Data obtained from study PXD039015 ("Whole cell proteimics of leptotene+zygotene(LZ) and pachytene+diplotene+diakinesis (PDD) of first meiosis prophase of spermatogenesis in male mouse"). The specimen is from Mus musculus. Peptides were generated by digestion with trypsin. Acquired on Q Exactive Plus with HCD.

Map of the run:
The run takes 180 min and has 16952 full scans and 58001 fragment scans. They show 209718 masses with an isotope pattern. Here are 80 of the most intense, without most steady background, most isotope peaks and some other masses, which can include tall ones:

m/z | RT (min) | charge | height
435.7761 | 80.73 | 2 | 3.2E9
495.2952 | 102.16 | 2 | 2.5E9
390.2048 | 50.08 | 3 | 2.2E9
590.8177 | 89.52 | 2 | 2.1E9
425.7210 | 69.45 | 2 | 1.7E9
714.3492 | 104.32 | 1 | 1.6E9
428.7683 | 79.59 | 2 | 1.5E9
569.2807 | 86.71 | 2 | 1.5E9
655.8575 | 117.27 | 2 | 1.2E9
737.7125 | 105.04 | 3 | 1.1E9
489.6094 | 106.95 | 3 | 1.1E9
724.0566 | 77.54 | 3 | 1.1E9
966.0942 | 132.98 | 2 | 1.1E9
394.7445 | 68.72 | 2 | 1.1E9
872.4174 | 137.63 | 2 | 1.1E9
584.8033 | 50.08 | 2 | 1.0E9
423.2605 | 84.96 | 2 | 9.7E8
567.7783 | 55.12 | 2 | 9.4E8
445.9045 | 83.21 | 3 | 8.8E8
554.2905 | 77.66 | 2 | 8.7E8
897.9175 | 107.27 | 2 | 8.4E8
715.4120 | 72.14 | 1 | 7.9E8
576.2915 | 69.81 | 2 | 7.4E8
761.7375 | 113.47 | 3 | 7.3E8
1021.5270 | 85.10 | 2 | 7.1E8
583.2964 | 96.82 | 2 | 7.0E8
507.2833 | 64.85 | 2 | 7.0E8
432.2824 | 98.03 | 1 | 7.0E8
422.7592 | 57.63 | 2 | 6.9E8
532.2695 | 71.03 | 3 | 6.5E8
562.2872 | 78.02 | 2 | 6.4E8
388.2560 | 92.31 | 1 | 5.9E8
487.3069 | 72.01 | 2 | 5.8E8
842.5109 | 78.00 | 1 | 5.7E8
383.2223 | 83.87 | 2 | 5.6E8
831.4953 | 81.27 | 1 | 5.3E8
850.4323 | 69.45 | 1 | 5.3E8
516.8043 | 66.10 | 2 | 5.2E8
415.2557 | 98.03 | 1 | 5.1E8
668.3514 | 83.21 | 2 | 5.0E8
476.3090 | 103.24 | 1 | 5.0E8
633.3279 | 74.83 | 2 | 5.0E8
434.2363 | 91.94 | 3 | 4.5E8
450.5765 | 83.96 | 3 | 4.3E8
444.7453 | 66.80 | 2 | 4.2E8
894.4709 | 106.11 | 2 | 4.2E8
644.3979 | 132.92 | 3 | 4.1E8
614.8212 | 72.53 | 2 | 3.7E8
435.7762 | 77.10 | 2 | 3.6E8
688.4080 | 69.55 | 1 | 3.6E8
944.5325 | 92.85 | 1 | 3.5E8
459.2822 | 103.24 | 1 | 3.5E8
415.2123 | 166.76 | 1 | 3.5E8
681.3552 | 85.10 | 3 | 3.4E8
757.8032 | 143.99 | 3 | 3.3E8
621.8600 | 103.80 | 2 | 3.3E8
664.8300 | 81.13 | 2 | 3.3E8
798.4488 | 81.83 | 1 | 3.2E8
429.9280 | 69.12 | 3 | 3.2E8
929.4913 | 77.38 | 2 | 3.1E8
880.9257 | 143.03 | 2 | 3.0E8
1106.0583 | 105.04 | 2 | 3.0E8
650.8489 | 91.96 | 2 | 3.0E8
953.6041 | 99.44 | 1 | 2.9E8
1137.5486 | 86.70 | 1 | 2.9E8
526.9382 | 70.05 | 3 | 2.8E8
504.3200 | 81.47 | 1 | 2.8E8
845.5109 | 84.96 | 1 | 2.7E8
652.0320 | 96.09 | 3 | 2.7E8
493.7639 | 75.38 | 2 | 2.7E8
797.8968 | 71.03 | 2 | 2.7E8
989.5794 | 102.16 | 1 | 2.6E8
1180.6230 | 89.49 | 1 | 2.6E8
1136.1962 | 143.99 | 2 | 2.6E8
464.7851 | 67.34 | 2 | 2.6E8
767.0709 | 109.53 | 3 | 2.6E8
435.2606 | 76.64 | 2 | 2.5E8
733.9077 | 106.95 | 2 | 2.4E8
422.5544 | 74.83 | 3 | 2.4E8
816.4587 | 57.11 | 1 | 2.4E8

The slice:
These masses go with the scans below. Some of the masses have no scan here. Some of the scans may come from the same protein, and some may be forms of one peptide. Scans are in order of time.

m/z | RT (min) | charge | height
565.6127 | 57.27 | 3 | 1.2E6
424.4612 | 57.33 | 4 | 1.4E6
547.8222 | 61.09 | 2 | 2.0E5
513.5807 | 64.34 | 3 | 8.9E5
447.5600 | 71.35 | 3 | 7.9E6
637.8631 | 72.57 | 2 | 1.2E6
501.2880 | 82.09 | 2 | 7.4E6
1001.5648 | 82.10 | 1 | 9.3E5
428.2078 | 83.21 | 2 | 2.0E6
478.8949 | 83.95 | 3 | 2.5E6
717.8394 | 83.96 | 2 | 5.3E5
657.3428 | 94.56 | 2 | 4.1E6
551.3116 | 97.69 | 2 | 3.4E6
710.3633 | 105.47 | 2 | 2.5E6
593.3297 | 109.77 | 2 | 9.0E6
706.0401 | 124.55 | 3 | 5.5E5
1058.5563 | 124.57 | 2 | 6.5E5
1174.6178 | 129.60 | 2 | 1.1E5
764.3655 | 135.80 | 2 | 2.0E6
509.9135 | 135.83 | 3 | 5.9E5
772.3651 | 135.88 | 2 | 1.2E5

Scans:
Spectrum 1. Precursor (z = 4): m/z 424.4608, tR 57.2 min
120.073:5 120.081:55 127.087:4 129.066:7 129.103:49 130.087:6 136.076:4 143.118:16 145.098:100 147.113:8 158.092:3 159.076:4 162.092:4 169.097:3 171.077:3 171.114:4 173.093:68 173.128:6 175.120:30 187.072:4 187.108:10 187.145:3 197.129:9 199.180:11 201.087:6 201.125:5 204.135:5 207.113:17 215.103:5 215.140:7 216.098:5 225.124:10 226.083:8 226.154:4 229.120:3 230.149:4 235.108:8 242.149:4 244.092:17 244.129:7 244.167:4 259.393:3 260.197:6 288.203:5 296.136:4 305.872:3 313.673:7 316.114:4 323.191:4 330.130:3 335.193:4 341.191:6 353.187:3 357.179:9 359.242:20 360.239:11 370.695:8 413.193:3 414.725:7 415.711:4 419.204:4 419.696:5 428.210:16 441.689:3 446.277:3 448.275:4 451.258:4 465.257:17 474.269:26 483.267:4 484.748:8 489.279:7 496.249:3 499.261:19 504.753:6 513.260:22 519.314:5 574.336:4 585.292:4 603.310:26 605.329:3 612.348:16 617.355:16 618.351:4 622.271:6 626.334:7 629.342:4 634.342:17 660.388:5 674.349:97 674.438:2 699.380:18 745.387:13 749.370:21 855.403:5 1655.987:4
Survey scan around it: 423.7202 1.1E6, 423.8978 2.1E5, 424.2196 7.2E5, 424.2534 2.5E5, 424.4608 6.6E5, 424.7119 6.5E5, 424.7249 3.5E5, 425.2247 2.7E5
Peptide candidates: {"NELQNAGIDNHEGKR": 0.99}
Peaks accounted for: 158.092 = y1-17; 175.120 = y1; 216.098 = a2; 226.083 = b2-18; 244.092 = b2; 313.673 = y5(2+); 357.179 = b3; 360.239 = y3; 370.695 = y6(2+); 419.204 = y7-18(2+); 419.696 = y7-17(2+); 428.210 = y7(2+); 484.748 = y8(2+); 489.279 = y4; 504.753 = y9-17(2+); 513.260 = y9(2+); 626.334 = y5; 855.403 = y7

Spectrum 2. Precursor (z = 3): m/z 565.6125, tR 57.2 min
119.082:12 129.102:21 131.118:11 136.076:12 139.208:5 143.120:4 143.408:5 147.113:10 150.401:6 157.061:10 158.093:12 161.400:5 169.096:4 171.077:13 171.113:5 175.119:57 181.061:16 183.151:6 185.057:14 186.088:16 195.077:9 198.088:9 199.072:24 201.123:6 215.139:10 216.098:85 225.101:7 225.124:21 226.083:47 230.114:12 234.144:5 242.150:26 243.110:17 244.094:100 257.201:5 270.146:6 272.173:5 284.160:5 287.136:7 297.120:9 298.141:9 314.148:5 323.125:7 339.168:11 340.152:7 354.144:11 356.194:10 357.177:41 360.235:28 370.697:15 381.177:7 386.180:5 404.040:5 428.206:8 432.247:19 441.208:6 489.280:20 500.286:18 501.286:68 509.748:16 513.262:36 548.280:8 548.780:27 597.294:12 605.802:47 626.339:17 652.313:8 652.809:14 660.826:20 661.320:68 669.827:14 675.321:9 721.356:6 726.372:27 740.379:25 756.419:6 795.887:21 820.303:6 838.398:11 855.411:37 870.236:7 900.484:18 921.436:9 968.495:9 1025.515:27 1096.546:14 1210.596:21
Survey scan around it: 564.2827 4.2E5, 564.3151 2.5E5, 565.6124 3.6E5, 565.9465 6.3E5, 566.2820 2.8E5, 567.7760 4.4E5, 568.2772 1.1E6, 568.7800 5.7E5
Same neutral mass as scan 1, at another charge and at about the same time. Recurring here: scan 1's y1, y3, y4, y5, y6(2+), y7, y7(2+) and y9(2+).
Peptide candidates: {"NELQNAGIDNHEGKR": 0.99}
Peaks accounted for: 158.093 = y1-17; 171.113 = GI internal; 175.119 = y1; 186.088 = NA internal; 216.098 = a2; 226.083 = b2-18; 242.150 = LQ internal; 243.110 = QN internal; 244.094 = b2; 314.148 = QNA internal; 339.168 = b3-18; 340.152 = b3-17; 356.194 = LQN internal; 357.177 = b3; 360.235 = y3; 370.697 = y6(2+); 428.206 = y7(2+); 489.280 = y4; 513.262 = y9(2+); 548.780 = y10(2+); 597.294 = y11-17(2+); 605.802 = y11(2+); 626.339 = y5; 652.313 = b6-18; 660.826 = y12-18(2+); 661.320 = y12-17(2+); 669.827 = y12(2+); 726.372 = y13(2+); 740.379 = y6; 855.411 = y7; 968.495 = y8; 1025.515 = y9; 1096.546 = y10; 1210.596 = y11

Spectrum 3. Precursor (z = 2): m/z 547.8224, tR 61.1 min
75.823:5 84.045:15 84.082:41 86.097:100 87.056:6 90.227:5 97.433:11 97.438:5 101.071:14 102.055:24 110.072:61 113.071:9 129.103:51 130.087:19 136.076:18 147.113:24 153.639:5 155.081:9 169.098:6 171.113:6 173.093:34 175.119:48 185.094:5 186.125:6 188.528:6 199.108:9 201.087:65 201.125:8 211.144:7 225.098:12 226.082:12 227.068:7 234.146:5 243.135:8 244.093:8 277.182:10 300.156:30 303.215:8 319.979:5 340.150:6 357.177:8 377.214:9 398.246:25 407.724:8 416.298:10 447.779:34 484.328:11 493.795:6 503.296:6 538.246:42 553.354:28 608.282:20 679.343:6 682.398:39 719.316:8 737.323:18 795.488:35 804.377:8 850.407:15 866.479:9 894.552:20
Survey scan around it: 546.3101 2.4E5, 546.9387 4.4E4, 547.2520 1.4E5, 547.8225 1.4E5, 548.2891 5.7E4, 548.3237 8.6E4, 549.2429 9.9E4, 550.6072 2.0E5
Peptide candidates: {"AEVLEHLKR": 0.99}
Peaks accounted for: 84.045 = imm. E-18; 84.082 = imm. K-17; 86.097 = imm. L/I; 102.055 = imm. E; 110.072 = imm. H; 173.093 = a2; 175.119 = y1; 201.087 = b2; 243.135 = LE internal; 277.182 = y4(2+); 300.156 = b3; 303.215 = y2; 398.246 = y6(2+); 416.298 = y3; 447.779 = y7(2+); 503.296 = y8-18(2+); 553.354 = y4; 679.343 = b6; 682.398 = y5; 795.488 = y6; 894.552 = y7

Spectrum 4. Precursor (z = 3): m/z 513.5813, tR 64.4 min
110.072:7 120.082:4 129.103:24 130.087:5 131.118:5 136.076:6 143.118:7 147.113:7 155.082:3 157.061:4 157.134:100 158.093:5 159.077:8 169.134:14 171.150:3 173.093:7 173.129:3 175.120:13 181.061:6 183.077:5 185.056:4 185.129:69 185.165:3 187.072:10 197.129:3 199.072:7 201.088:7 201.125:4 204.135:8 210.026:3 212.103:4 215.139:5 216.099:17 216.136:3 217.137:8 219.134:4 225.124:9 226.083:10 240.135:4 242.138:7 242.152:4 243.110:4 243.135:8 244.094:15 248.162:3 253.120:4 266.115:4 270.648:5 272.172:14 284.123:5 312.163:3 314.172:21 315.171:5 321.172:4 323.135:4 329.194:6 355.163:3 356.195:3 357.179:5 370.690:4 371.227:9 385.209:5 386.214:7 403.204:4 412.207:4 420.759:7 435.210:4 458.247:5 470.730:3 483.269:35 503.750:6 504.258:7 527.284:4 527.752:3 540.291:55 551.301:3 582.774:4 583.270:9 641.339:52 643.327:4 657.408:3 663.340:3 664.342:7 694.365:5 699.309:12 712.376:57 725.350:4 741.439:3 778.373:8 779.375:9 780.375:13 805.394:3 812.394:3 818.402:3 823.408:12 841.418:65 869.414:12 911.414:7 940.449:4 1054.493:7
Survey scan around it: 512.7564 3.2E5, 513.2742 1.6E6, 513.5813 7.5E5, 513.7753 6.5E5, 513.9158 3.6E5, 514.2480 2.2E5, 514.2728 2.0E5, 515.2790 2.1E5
Compared with scan 1, this peptide measures about 156.09 Da lighter. The peaks in common include that scan's b2 and b3. Moved by the same mass, divided by the ion's charge: that scan's y7 to 699.309 (y6 here), y9(2+) to 435.210 (y8(2+) here).
Peptide candidates: {"NELQNAGIDNHEGK": 0.90}
Peaks accounted for: 110.072 = imm. H; 129.103 = y1-18; 130.087 = y1-17; 147.113 = y1; 204.135 = y2; 216.099 = a2; 226.083 = b2-18; 244.094 = b2; 315.171 = y3-18; 357.179 = b3; 435.210 = y8(2+); 470.730 = y9(2+); 527.752 = y10(2+); 582.774 = y11-18(2+); 583.270 = y11-17(2+); 699.309 = y6; 812.394 = y7; 869.414 = y8; 940.449 = y9; 1054.493 = y10
Further peaks fit a co-eluting peptide: ALEATGPGGPR (2+, m/z 513.27): 175.120 = y1; 185.129 = b2; 272.172 = y2; 314.172 = b3; 329.194 = y3; 385.209 = b4; 386.214 = y4; 483.269 = y5; 540.291 = y6; 641.339 = y7; 712.376 = y8; 841.418 = y9

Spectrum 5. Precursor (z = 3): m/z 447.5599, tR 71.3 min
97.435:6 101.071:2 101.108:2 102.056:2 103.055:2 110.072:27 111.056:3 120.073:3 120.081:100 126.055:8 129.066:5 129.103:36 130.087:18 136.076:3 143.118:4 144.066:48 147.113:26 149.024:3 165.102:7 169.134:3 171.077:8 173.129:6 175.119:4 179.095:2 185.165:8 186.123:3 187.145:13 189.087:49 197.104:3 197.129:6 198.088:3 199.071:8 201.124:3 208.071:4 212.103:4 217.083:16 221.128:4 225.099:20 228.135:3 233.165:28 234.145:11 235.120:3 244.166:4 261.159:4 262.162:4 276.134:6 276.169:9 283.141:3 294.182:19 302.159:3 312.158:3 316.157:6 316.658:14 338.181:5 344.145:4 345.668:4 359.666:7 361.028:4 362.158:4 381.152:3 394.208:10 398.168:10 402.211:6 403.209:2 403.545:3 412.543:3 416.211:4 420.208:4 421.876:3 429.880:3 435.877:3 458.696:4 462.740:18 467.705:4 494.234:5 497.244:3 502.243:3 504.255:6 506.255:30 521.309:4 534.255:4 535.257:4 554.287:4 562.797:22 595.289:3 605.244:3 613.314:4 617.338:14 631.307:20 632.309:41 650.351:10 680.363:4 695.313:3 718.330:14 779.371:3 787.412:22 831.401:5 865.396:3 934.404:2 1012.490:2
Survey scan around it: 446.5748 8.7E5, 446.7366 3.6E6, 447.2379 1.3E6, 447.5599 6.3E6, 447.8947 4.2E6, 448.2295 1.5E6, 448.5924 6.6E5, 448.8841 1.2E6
Peptide candidates: {"DTLSHHENIFK": 0.99}
Peaks accounted for: 101.108 = imm. K; 102.056 = imm. E; 110.072 = imm. H; 120.081 = imm. F; 129.103 = y1-18; 130.087 = y1-17; 147.113 = y1; 173.129 = LS-28 internal; 189.087 = a2; 197.104 = SH-28 internal; 199.071 = b2-18; 201.124 = LS internal; 217.083 = b2; 225.099 = SH internal; 228.135 = NI internal; 261.159 = y4(2+); 276.169 = y2-18; 294.182 = y2; 312.158 = b3-18; 338.181 = LSH internal; 344.145 = SHH-18 internal; 362.158 = SHH internal; 381.152 = HEN internal; 394.208 = y6(2+); 458.696 = b8-18(2+); 462.740 = y7(2+); 467.705 = b8(2+); 494.234 = HENI internal; 506.255 = y8(2+); 521.309 = y4; 554.287 = y9-17(2+); 562.797 = y9(2+); 650.351 = y5; 787.412 = y6; 934.404 = b8

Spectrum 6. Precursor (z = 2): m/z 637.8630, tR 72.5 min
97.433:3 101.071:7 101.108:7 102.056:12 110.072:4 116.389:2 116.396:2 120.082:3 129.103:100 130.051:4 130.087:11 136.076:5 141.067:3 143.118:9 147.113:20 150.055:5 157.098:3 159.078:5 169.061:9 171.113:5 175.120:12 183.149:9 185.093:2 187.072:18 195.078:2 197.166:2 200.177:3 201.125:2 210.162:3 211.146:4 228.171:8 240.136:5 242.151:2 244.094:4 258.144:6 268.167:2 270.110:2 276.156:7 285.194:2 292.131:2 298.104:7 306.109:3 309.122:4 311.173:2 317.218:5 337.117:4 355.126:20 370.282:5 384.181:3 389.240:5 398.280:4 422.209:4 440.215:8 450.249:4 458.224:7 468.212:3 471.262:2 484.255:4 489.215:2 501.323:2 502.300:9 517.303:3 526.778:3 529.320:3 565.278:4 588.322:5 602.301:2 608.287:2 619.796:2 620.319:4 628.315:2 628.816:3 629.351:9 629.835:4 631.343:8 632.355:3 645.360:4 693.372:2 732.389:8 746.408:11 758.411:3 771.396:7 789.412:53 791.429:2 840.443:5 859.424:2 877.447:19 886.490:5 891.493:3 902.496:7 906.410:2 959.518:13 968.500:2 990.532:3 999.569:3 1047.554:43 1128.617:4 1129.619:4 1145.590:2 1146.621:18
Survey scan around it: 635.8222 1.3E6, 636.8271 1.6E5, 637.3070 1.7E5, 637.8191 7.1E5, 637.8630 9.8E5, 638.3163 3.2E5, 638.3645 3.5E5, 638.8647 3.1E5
Peptide candidates: {"KVGIMTQQLEK": 0.99}
Peaks accounted for: 101.071 = imm. Q; 101.108 = a1; 102.056 = imm. E; 129.103 = y1-18; 130.087 = y1-17; 147.113 = y1; 200.177 = a2; 210.162 = b2-18; 211.146 = b2-17; 228.171 = b2; 258.144 = y2-18; 268.167 = b3-17; 276.156 = y2; 285.194 = b3; 370.282 = a4; 389.240 = y3; 398.280 = b4; 489.215 = MTQQ internal; 501.323 = a5; 517.303 = y4; 529.320 = b5; 629.351 = precursor-17(2+); 645.360 = y5; 746.408 = y6; 877.447 = y7; 886.490 = b8; 990.532 = y8; 999.569 = b9; 1047.554 = y9; 1128.617 = b10; 1129.619 = b10 isotope; 1146.621 = y10
Further peaks fit a co-eluting peptide: EGEGLGTEGQGIK (2+, m/z 637.82): 187.072 = b2; 317.218 = y3; 502.300 = y5; 631.343 = y6; 732.389 = y7; 789.412 = y8; 902.496 = y9; 959.518 = y10; 1145.590 = y12

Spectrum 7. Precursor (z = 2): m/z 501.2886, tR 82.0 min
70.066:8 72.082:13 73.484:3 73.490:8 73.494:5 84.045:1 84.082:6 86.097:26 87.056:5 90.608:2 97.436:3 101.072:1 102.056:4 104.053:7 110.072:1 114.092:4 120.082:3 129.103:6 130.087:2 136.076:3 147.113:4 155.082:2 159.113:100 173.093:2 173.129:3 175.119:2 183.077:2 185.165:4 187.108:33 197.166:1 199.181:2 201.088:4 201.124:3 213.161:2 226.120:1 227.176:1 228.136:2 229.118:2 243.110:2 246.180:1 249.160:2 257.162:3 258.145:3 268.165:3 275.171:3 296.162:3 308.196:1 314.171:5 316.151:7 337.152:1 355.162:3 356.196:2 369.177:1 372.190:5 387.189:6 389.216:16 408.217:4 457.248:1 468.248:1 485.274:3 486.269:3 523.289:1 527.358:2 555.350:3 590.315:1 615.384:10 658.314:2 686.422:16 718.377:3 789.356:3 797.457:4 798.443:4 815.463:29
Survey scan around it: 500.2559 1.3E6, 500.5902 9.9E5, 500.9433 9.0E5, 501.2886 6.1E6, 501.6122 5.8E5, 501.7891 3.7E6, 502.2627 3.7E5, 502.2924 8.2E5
Peptide candidates: {"SVEAILNQK": 0.99}
Peaks accounted for: 72.082 = imm. V; 84.045 = imm. E-18; 84.082 = imm. K-17; 86.097 = imm. L/I; 87.056 = imm. N; 101.072 = imm. Q; 102.056 = imm. E; 129.103 = y1-18; 130.087 = y1-17; 147.113 = y1; 159.113 = a2; 173.093 = EA-28 internal; 183.077 = EA-18 internal; 187.108 = b2; 199.181 = IL-28 internal; 201.088 = EA internal; 201.124 = VE-28 internal; 227.176 = IL internal; 228.136 = LN internal; 229.118 = VE internal; 243.110 = NQ internal; 257.162 = y2-18; 258.145 = y2-17; 275.171 = y2; 296.162 = EAI-18 internal; 308.196 = y5(2+); 314.171 = EAI internal; 316.151 = b3; 356.196 = LNQ internal; 369.177 = b4-18; 372.190 = y3-17; 387.189 = b4; 389.216 = y3; 485.274 = y4-17; 615.384 = y5; 686.422 = y6; 797.457 = y7-18; 798.443 = y7-17; 815.463 = y7

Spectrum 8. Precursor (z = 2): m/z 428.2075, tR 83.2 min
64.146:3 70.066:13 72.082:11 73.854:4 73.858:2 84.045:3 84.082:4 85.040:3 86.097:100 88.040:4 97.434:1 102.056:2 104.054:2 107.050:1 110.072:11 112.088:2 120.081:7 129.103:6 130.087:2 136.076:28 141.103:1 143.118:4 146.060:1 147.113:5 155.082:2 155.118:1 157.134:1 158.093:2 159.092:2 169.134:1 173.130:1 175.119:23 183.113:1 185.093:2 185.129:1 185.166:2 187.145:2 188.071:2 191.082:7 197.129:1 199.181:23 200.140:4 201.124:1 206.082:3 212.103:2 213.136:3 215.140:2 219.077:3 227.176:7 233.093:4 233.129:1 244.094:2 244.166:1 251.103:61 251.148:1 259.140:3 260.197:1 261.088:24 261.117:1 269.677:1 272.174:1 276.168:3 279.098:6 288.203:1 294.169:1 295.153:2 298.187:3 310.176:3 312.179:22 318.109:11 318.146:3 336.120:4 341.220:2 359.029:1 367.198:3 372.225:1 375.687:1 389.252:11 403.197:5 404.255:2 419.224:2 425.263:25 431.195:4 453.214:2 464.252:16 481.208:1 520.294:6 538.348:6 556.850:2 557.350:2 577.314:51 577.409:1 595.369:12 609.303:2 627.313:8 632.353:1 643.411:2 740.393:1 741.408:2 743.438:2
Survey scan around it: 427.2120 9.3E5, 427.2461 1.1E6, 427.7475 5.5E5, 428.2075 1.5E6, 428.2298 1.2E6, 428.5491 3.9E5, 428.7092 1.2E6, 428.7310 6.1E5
Peptide candidates: {"DYGMLTR": 0.99}
Peaks accounted for: 86.097 = imm. L/I; 88.040 = a1; 104.054 = imm. M; 112.088 = imm. R-17; 136.076 = imm. Y; 158.093 = y1-17; 175.119 = y1; 187.145 = LT-28 internal; 197.129 = LT-18 internal; 215.140 = LT internal; 251.103 = a2; 259.140 = y2-17; 261.088 = b2-18; 276.168 = y2; 279.098 = b2; 318.109 = b3-18; 336.120 = b3; 372.225 = y3-17; 389.252 = y3; 520.294 = y4; 577.314 = y5

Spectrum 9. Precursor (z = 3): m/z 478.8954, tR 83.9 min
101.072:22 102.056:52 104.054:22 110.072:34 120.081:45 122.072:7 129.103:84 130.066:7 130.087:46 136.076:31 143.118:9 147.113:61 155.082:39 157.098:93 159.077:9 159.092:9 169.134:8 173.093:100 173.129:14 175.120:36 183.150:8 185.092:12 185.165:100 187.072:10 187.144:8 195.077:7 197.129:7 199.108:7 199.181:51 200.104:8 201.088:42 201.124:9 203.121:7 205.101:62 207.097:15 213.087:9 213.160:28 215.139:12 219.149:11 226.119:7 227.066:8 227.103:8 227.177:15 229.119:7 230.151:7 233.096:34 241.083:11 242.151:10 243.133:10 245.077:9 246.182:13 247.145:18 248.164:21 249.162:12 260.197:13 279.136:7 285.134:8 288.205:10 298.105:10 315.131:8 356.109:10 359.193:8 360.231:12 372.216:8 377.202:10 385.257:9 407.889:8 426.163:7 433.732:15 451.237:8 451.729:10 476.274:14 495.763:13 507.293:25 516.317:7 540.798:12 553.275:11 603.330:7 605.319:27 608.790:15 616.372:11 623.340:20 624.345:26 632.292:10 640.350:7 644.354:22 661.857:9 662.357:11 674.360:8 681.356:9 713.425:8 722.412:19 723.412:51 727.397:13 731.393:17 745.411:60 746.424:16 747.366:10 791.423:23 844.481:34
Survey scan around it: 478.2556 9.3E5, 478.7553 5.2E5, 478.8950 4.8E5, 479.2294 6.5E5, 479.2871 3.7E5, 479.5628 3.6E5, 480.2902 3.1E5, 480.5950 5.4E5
Peptide candidates: {"AEEDAQFHFNVK": 0.99}
Peaks accounted for: 101.072 = imm. Q; 102.056 = imm. E; 110.072 = imm. H; 120.081 = imm. F; 129.103 = y1-18; 130.087 = y1-17; 147.113 = y1; 173.093 = a2; 201.088 = b2; 246.182 = y2; 315.131 = DAQ internal; 451.729 = y7-17(2+); 495.763 = y8(2+); 507.293 = y4; 553.275 = y9(2+); 608.790 = y10-18(2+); 644.354 = y5; 791.423 = y6

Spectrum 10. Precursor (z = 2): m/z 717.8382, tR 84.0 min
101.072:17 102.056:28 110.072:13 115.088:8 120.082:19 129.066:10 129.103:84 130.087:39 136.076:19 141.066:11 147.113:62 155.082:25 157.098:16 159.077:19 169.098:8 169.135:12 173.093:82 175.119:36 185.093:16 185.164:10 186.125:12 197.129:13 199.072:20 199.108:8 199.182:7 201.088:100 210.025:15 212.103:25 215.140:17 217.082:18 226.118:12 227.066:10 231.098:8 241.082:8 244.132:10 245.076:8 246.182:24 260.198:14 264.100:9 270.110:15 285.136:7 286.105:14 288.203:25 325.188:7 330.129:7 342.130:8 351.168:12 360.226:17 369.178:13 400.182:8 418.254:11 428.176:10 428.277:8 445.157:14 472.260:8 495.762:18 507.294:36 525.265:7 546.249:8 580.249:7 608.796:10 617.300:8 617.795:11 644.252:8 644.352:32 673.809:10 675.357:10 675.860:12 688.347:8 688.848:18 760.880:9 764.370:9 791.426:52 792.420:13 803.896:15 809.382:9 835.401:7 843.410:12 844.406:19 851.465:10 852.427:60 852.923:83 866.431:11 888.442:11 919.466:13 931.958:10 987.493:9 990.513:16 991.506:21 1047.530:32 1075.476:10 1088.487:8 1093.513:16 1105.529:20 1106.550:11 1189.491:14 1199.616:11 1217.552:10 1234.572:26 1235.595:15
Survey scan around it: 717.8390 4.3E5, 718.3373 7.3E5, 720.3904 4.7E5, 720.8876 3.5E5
Same neutral mass as scan 9, at another charge and at about the same time. Shared peaks include that scan's b2, y1, y2, y4, y5, y6 and y8(2+).
Peptide candidates: {"AEEDAQFHFNVK": 0.99}
Peaks accounted for: 101.072 = imm. Q; 102.056 = imm. E; 110.072 = imm. H; 120.082 = imm. F; 129.103 = y1-18; 130.087 = y1-17; 147.113 = y1; 173.093 = a2; 201.088 = b2; 246.182 = y2; 330.129 = b3; 360.226 = y3; 445.157 = b4; 495.762 = y8(2+); 507.294 = y4; 546.249 = FHFN internal; 608.796 = y10-18(2+); 617.795 = y10(2+); 644.252 = b6; 644.352 = y5; 673.809 = y11-17(2+); 791.426 = y6; 990.513 = y8; 1105.529 = y9; 1189.491 = b10; 1217.552 = y10-17; 1234.572 = y10

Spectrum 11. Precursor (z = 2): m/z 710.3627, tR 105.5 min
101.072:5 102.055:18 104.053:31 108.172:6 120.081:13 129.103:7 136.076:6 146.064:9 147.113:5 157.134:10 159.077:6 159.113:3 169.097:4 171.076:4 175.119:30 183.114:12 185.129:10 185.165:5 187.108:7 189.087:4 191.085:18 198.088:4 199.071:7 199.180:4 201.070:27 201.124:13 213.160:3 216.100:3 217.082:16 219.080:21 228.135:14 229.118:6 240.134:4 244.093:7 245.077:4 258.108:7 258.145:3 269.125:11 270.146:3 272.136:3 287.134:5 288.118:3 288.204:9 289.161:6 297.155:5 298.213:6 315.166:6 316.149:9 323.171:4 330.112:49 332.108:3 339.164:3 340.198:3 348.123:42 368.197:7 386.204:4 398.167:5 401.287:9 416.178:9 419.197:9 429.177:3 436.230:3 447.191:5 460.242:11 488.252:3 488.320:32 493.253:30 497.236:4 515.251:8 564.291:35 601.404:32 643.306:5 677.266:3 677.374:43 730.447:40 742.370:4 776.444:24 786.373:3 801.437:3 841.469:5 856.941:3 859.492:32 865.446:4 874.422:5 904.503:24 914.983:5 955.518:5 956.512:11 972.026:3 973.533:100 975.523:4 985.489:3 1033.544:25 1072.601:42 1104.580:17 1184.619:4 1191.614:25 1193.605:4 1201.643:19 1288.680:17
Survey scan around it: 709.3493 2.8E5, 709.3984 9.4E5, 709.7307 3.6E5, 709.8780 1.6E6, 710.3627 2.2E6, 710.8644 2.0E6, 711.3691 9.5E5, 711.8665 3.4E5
Peptide candidates: {"MSEVNEELSLIR": 0.99}
Peaks accounted for: 102.055 = imm. E; 104.053 = imm. M; 175.119 = y1; 183.114 = LS-18 internal; 189.087 = SE-28 internal; 191.085 = a2; 199.071 = SE-18 internal; 201.070 = b2-18; 201.124 = LS internal; 216.100 = NE-28 internal; 217.082 = SE internal; 219.080 = b2; 229.118 = EV internal; 244.093 = NE internal; 288.204 = y2; 316.149 = SEV internal; 330.112 = b3-18; 348.123 = b3; 401.287 = y3; 419.197 = a4; 429.177 = b4-18; 447.191 = b4; 488.320 = y4; 601.404 = y5; 730.447 = y6; 859.492 = y7; 955.518 = y8-18; 956.512 = y8-17; 973.533 = y8; 1072.601 = y9; 1184.619 = y10-17; 1201.643 = y10; 1288.680 = y11
Further peaks fit a co-eluting peptide: GAVSAEQVIAGFNR (2+, m/z 709.88): 228.135 = b3; 289.161 = y2; 315.166 = b4; 386.204 = b5; 436.230 = y3; 493.253 = y4; 515.251 = b6; 564.291 = y5; 643.306 = b7; 677.374 = y6; 742.370 = b8; 776.444 = y7; 904.503 = y8; 1033.544 = y9; 1104.580 = y10; 1191.614 = y11

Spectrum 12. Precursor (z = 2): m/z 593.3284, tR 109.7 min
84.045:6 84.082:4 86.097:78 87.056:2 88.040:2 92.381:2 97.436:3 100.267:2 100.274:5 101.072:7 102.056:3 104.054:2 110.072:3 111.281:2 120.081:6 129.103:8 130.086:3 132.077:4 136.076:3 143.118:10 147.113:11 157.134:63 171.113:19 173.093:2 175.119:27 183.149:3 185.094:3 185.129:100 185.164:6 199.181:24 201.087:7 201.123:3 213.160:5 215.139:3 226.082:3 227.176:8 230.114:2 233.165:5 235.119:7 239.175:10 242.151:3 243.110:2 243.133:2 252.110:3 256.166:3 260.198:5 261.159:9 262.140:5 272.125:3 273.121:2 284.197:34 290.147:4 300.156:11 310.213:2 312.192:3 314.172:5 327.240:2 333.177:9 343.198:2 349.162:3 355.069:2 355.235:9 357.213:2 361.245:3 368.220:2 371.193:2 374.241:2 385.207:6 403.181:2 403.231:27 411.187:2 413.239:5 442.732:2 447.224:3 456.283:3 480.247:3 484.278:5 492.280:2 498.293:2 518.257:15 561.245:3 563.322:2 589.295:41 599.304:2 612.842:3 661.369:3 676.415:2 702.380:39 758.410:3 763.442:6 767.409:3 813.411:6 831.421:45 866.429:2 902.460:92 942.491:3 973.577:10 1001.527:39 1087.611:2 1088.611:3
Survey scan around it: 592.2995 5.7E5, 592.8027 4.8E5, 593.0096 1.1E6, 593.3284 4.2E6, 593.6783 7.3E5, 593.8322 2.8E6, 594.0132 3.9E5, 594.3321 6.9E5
Peptide candidates: {"ALVAELADLDR": 0.99}
Peaks accounted for: 84.045 = imm. E-18; 86.097 = imm. L/I; 88.040 = imm. D; 102.056 = imm. E; 143.118 = VA-28 internal; 157.134 = a2; 171.113 = VA internal; 173.093 = AE-28 internal; 175.119 = y1; 185.129 = b2; 185.164 = LV-28 internal; 201.087 = AE internal; 213.160 = LV internal; 215.139 = EL-28 internal; 243.133 = EL internal; 273.121 = y2-17; 284.197 = b3; 290.147 = y2; 300.156 = VAE internal; 314.172 = AEL internal; 327.240 = a4; 355.235 = b4; 385.207 = AELA internal; 403.231 = y3; 413.239 = LVAE internal; 442.732 = y8-18(2+); 484.278 = b5; 518.257 = y4; 589.295 = y5; 702.380 = y6; 813.411 = y7-18; 831.421 = y7; 902.460 = y8; 1001.527 = y9
Further peaks fit a co-eluting peptide: LLQTPHNPISLAMTLK (3+, m/z 593.01): 147.113 = y1; 227.176 = b2; 260.198 = y2; 361.245 = y3; 456.283 = b4; 563.322 = y5; 763.442 = y7; 973.577 = y9

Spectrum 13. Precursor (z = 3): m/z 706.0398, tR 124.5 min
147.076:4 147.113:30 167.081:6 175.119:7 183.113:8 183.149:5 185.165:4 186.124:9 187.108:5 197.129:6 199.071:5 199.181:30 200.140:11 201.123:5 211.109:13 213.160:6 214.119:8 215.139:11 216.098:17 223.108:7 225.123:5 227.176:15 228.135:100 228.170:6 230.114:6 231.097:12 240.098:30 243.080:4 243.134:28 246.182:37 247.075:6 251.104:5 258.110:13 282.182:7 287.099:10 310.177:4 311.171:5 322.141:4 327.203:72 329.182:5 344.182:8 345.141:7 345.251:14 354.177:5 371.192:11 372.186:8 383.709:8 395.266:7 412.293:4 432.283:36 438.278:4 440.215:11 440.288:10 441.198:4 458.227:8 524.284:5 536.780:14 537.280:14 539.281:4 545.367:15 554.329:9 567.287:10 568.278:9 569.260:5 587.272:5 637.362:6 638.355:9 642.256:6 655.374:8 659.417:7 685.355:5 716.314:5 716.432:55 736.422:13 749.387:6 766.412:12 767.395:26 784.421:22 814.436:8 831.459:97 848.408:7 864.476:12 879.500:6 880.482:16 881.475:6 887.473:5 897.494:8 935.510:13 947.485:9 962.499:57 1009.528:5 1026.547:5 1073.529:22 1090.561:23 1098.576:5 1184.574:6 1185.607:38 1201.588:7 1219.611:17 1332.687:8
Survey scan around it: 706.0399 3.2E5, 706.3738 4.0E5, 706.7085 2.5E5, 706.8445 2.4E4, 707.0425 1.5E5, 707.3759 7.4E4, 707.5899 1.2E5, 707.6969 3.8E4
Peptide candidates: {"INVLNTELEQMDGNLSVVK": 0.99}
Peaks accounted for: 147.113 = y1; 183.113 = LS-18 internal; 185.165 = VL-28 internal; 186.124 = NV-28 internal; 187.108 = SV internal; 200.140 = a2; 201.123 = LS internal; 211.109 = b2-17; 213.160 = VL internal; 214.119 = NV internal; 215.139 = EL-28 internal; 216.098 = NT internal; 225.123 = EL-18 internal; 228.135 = b2; 228.170 = y2-18; 230.114 = EQ-28 internal; 231.097 = TE internal; 240.098 = EQ-18 internal; 243.134 = EL internal; 246.182 = y2; 247.075 = MD internal; 258.110 = EQ internal; 287.099 = DGN internal; 310.177 = b3-17; 311.171 = LNT-18 internal; 327.203 = b3; 329.182 = LNT internal; 344.182 = TEL internal; 345.141 = NTE internal; 345.251 = y3; 371.192 = LEQ internal; 372.186 = GNLS internal; 412.293 = a4; 432.283 = y4; 440.288 = b4; 458.227 = LNTE internal; 536.780 = y10-18(2+); 537.280 = y10-18(2+) isotope; 545.367 = y5; 554.329 = b5; 638.355 = b6-17; 655.374 = b6; 659.417 = y6; 716.432 = y7; 766.412 = b7-18; 767.395 = b7-17; 784.421 = b7; 814.436 = y8-17; 831.459 = y8; 879.500 = b8-18; 880.482 = b8-17; 962.499 = y9; 1009.528 = b9-17; 1026.547 = b9; 1073.529 = y10-17; 1090.561 = y10; 1201.588 = y11-18; 1219.611 = y11; 1332.687 = y12

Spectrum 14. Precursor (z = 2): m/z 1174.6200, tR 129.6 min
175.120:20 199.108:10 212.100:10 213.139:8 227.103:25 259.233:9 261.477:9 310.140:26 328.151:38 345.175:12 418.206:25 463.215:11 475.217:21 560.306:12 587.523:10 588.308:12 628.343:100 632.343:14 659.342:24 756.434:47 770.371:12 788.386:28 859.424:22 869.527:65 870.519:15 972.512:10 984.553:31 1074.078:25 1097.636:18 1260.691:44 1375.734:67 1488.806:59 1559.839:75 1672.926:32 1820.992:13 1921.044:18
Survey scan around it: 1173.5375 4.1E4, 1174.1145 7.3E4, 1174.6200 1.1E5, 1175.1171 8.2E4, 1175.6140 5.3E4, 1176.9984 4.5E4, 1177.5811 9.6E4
Peptide candidates: {"AEPETFLALDYLDIKPINER selected as M+1": 0.99}
Peaks accounted for: 175.120 = y1; 199.108 = EP-28 internal; 227.103 = EP internal; 310.140 = PET-18 internal; 328.151 = PET internal; 418.206 = y3; 475.217 = PETF internal; 588.308 = PETFL internal; 628.343 = y5; 659.342 = PETFLA internal; 756.434 = y6; 770.371 = b7-18; 788.386 = b7; 859.424 = b8; 869.527 = y7; 972.512 = b9; 984.553 = y8; 1074.078 = y18(2+); 1097.636 = y9; 1260.691 = y10; 1375.734 = y11; 1488.806 = y12; 1559.839 = y13; 1672.926 = y14; 1921.044 = y16

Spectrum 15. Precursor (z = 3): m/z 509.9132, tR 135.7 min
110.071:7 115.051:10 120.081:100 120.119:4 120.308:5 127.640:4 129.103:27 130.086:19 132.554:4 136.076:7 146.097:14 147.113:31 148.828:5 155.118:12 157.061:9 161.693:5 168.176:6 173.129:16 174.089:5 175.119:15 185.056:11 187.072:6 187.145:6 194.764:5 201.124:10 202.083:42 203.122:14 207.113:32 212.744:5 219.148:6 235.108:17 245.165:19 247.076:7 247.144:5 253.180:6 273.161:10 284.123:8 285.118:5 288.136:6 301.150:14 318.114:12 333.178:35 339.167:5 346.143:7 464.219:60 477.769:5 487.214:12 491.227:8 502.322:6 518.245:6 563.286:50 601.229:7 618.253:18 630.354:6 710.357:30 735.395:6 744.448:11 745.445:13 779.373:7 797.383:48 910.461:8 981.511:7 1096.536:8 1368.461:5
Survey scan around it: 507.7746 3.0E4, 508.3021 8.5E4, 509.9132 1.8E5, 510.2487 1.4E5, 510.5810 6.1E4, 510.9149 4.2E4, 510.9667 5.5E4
Peptide candidates: {"SNVMDALSFVMGEK": 0.99}
Peaks accounted for: 120.081 = imm. F; 129.103 = y1-18; 130.086 = y1-17; 147.113 = y1; 173.129 = LS-28 internal; 174.089 = a2; 185.056 = b2-17; 187.072 = DA internal; 201.124 = LS internal; 202.083 = b2; 207.113 = SF-28 internal; 219.148 = FV-28 internal; 235.108 = SF internal; 247.076 = MD internal; 247.144 = FV internal; 273.161 = a3; 284.123 = b3-17; 288.136 = VMG internal; 301.150 = b3; 318.114 = MDA internal; 333.178 = y3; 346.143 = VMD internal; 464.219 = y4; 563.286 = y5; 601.229 = b6-17; 618.253 = b6; 710.357 = y6; 779.373 = y7-18; 797.383 = y7; 910.461 = y8; 981.511 = y9; 1096.536 = y10

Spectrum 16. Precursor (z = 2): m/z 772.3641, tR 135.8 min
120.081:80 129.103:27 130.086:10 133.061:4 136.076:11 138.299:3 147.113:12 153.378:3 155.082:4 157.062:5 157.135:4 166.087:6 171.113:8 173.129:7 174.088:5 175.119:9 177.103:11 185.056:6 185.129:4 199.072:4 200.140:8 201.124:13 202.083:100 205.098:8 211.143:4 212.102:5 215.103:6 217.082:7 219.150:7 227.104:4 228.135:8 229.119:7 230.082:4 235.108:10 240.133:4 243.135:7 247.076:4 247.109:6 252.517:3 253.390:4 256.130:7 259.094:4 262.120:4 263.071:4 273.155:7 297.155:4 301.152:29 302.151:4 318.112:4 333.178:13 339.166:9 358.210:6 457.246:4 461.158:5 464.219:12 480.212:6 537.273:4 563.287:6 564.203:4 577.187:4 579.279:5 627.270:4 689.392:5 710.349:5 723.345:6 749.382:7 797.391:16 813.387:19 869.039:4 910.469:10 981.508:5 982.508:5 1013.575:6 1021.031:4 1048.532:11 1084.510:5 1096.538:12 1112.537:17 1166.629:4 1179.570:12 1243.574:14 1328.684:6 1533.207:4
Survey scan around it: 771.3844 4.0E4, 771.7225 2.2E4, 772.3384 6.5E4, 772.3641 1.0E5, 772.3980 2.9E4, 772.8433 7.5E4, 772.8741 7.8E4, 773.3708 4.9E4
Compared with scan 15, the neutral mass is about 16.00 Da heavier. Shared peaks include scan 15's y3, y4, y5, y6, y7, y8, y9 and y10.
Peptide candidates: {"SNVM[Oxidation]DALSFVMGEK": 0.99}
Peaks accounted for: 120.081 = imm. F; 129.103 = y1-18; 130.086 = y1-17; 147.113 = y1; 157.135 = AL-28 internal; 173.129 = LS-28 internal; 174.088 = a2; 185.056 = b2-17; 185.129 = AL internal; 201.124 = LS internal; 202.083 = b2; 235.108 = SF internal; 247.109 = VM[Oxidation] internal; 263.071 = M[Oxidation]D internal; 273.155 = a3; 301.152 = b3; 318.112 = MGE internal; 333.178 = y3; 464.219 = y4; 563.287 = y5; 710.349 = y6; 797.391 = y7; 910.469 = y8; 981.508 = y9; 982.508 = y9 isotope; 1096.538 = y10; 1179.570 = y11-64; 1243.574 = y11

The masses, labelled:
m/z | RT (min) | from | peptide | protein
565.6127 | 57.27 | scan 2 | NELQNAGIDNHEGKR | Smc1b
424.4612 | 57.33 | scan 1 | NELQNAGIDNHEGKR | Smc1b
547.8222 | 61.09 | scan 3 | AEVLEHLKR | Smc1b
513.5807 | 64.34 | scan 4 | NELQNAGIDNHEGK | Smc1b
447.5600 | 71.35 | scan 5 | DTLSHHENIFK | Smc1b
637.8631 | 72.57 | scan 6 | KVGIMTQQLEK | Smc1b
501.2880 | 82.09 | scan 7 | SVEAILNQK | Smc1b
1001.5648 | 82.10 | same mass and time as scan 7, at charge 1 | SVEAILNQK | Smc1b
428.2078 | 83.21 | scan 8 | DYGMLTR | Smc1b
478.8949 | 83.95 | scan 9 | AEEDAQFHFNVK | Smc1b
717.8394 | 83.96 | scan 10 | AEEDAQFHFNVK | Smc1b
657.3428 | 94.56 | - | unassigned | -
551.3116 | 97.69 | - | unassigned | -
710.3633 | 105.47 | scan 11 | MSEVNEELSLIR | Smc1b
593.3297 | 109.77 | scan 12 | ALVAELADLDR | Smc1b
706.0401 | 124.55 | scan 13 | INVLNTELEQMDGNLSVVK | Smc1b
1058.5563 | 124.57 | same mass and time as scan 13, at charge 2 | INVLNTELEQMDGNLSVVK | Smc1b
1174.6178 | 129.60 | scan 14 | AEPETFLALDYLDIKPINER selected as M+1 | Smc1b
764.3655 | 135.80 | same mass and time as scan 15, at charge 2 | SNVMDALSFVMGEK | Smc1b
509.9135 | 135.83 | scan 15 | SNVMDALSFVMGEK | Smc1b
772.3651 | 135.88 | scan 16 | SNVM[Oxidation]DALSFVMGEK | Smc1b

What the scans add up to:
- Scans 1, 2, 3, 4, 5, 6, 7, 8, 9, 10, 11, 12, 13, 14, 15 and 16: 13 peptides of Structural maintenance of chromosomes protein 1B (Smc1b, Q920F6). These scans cover residues 39-52, 178-189, 235-264, 269-275, 286-294, 335-345, 385-395, 470-496, 501-509 and 565-584 of its 1248 residues.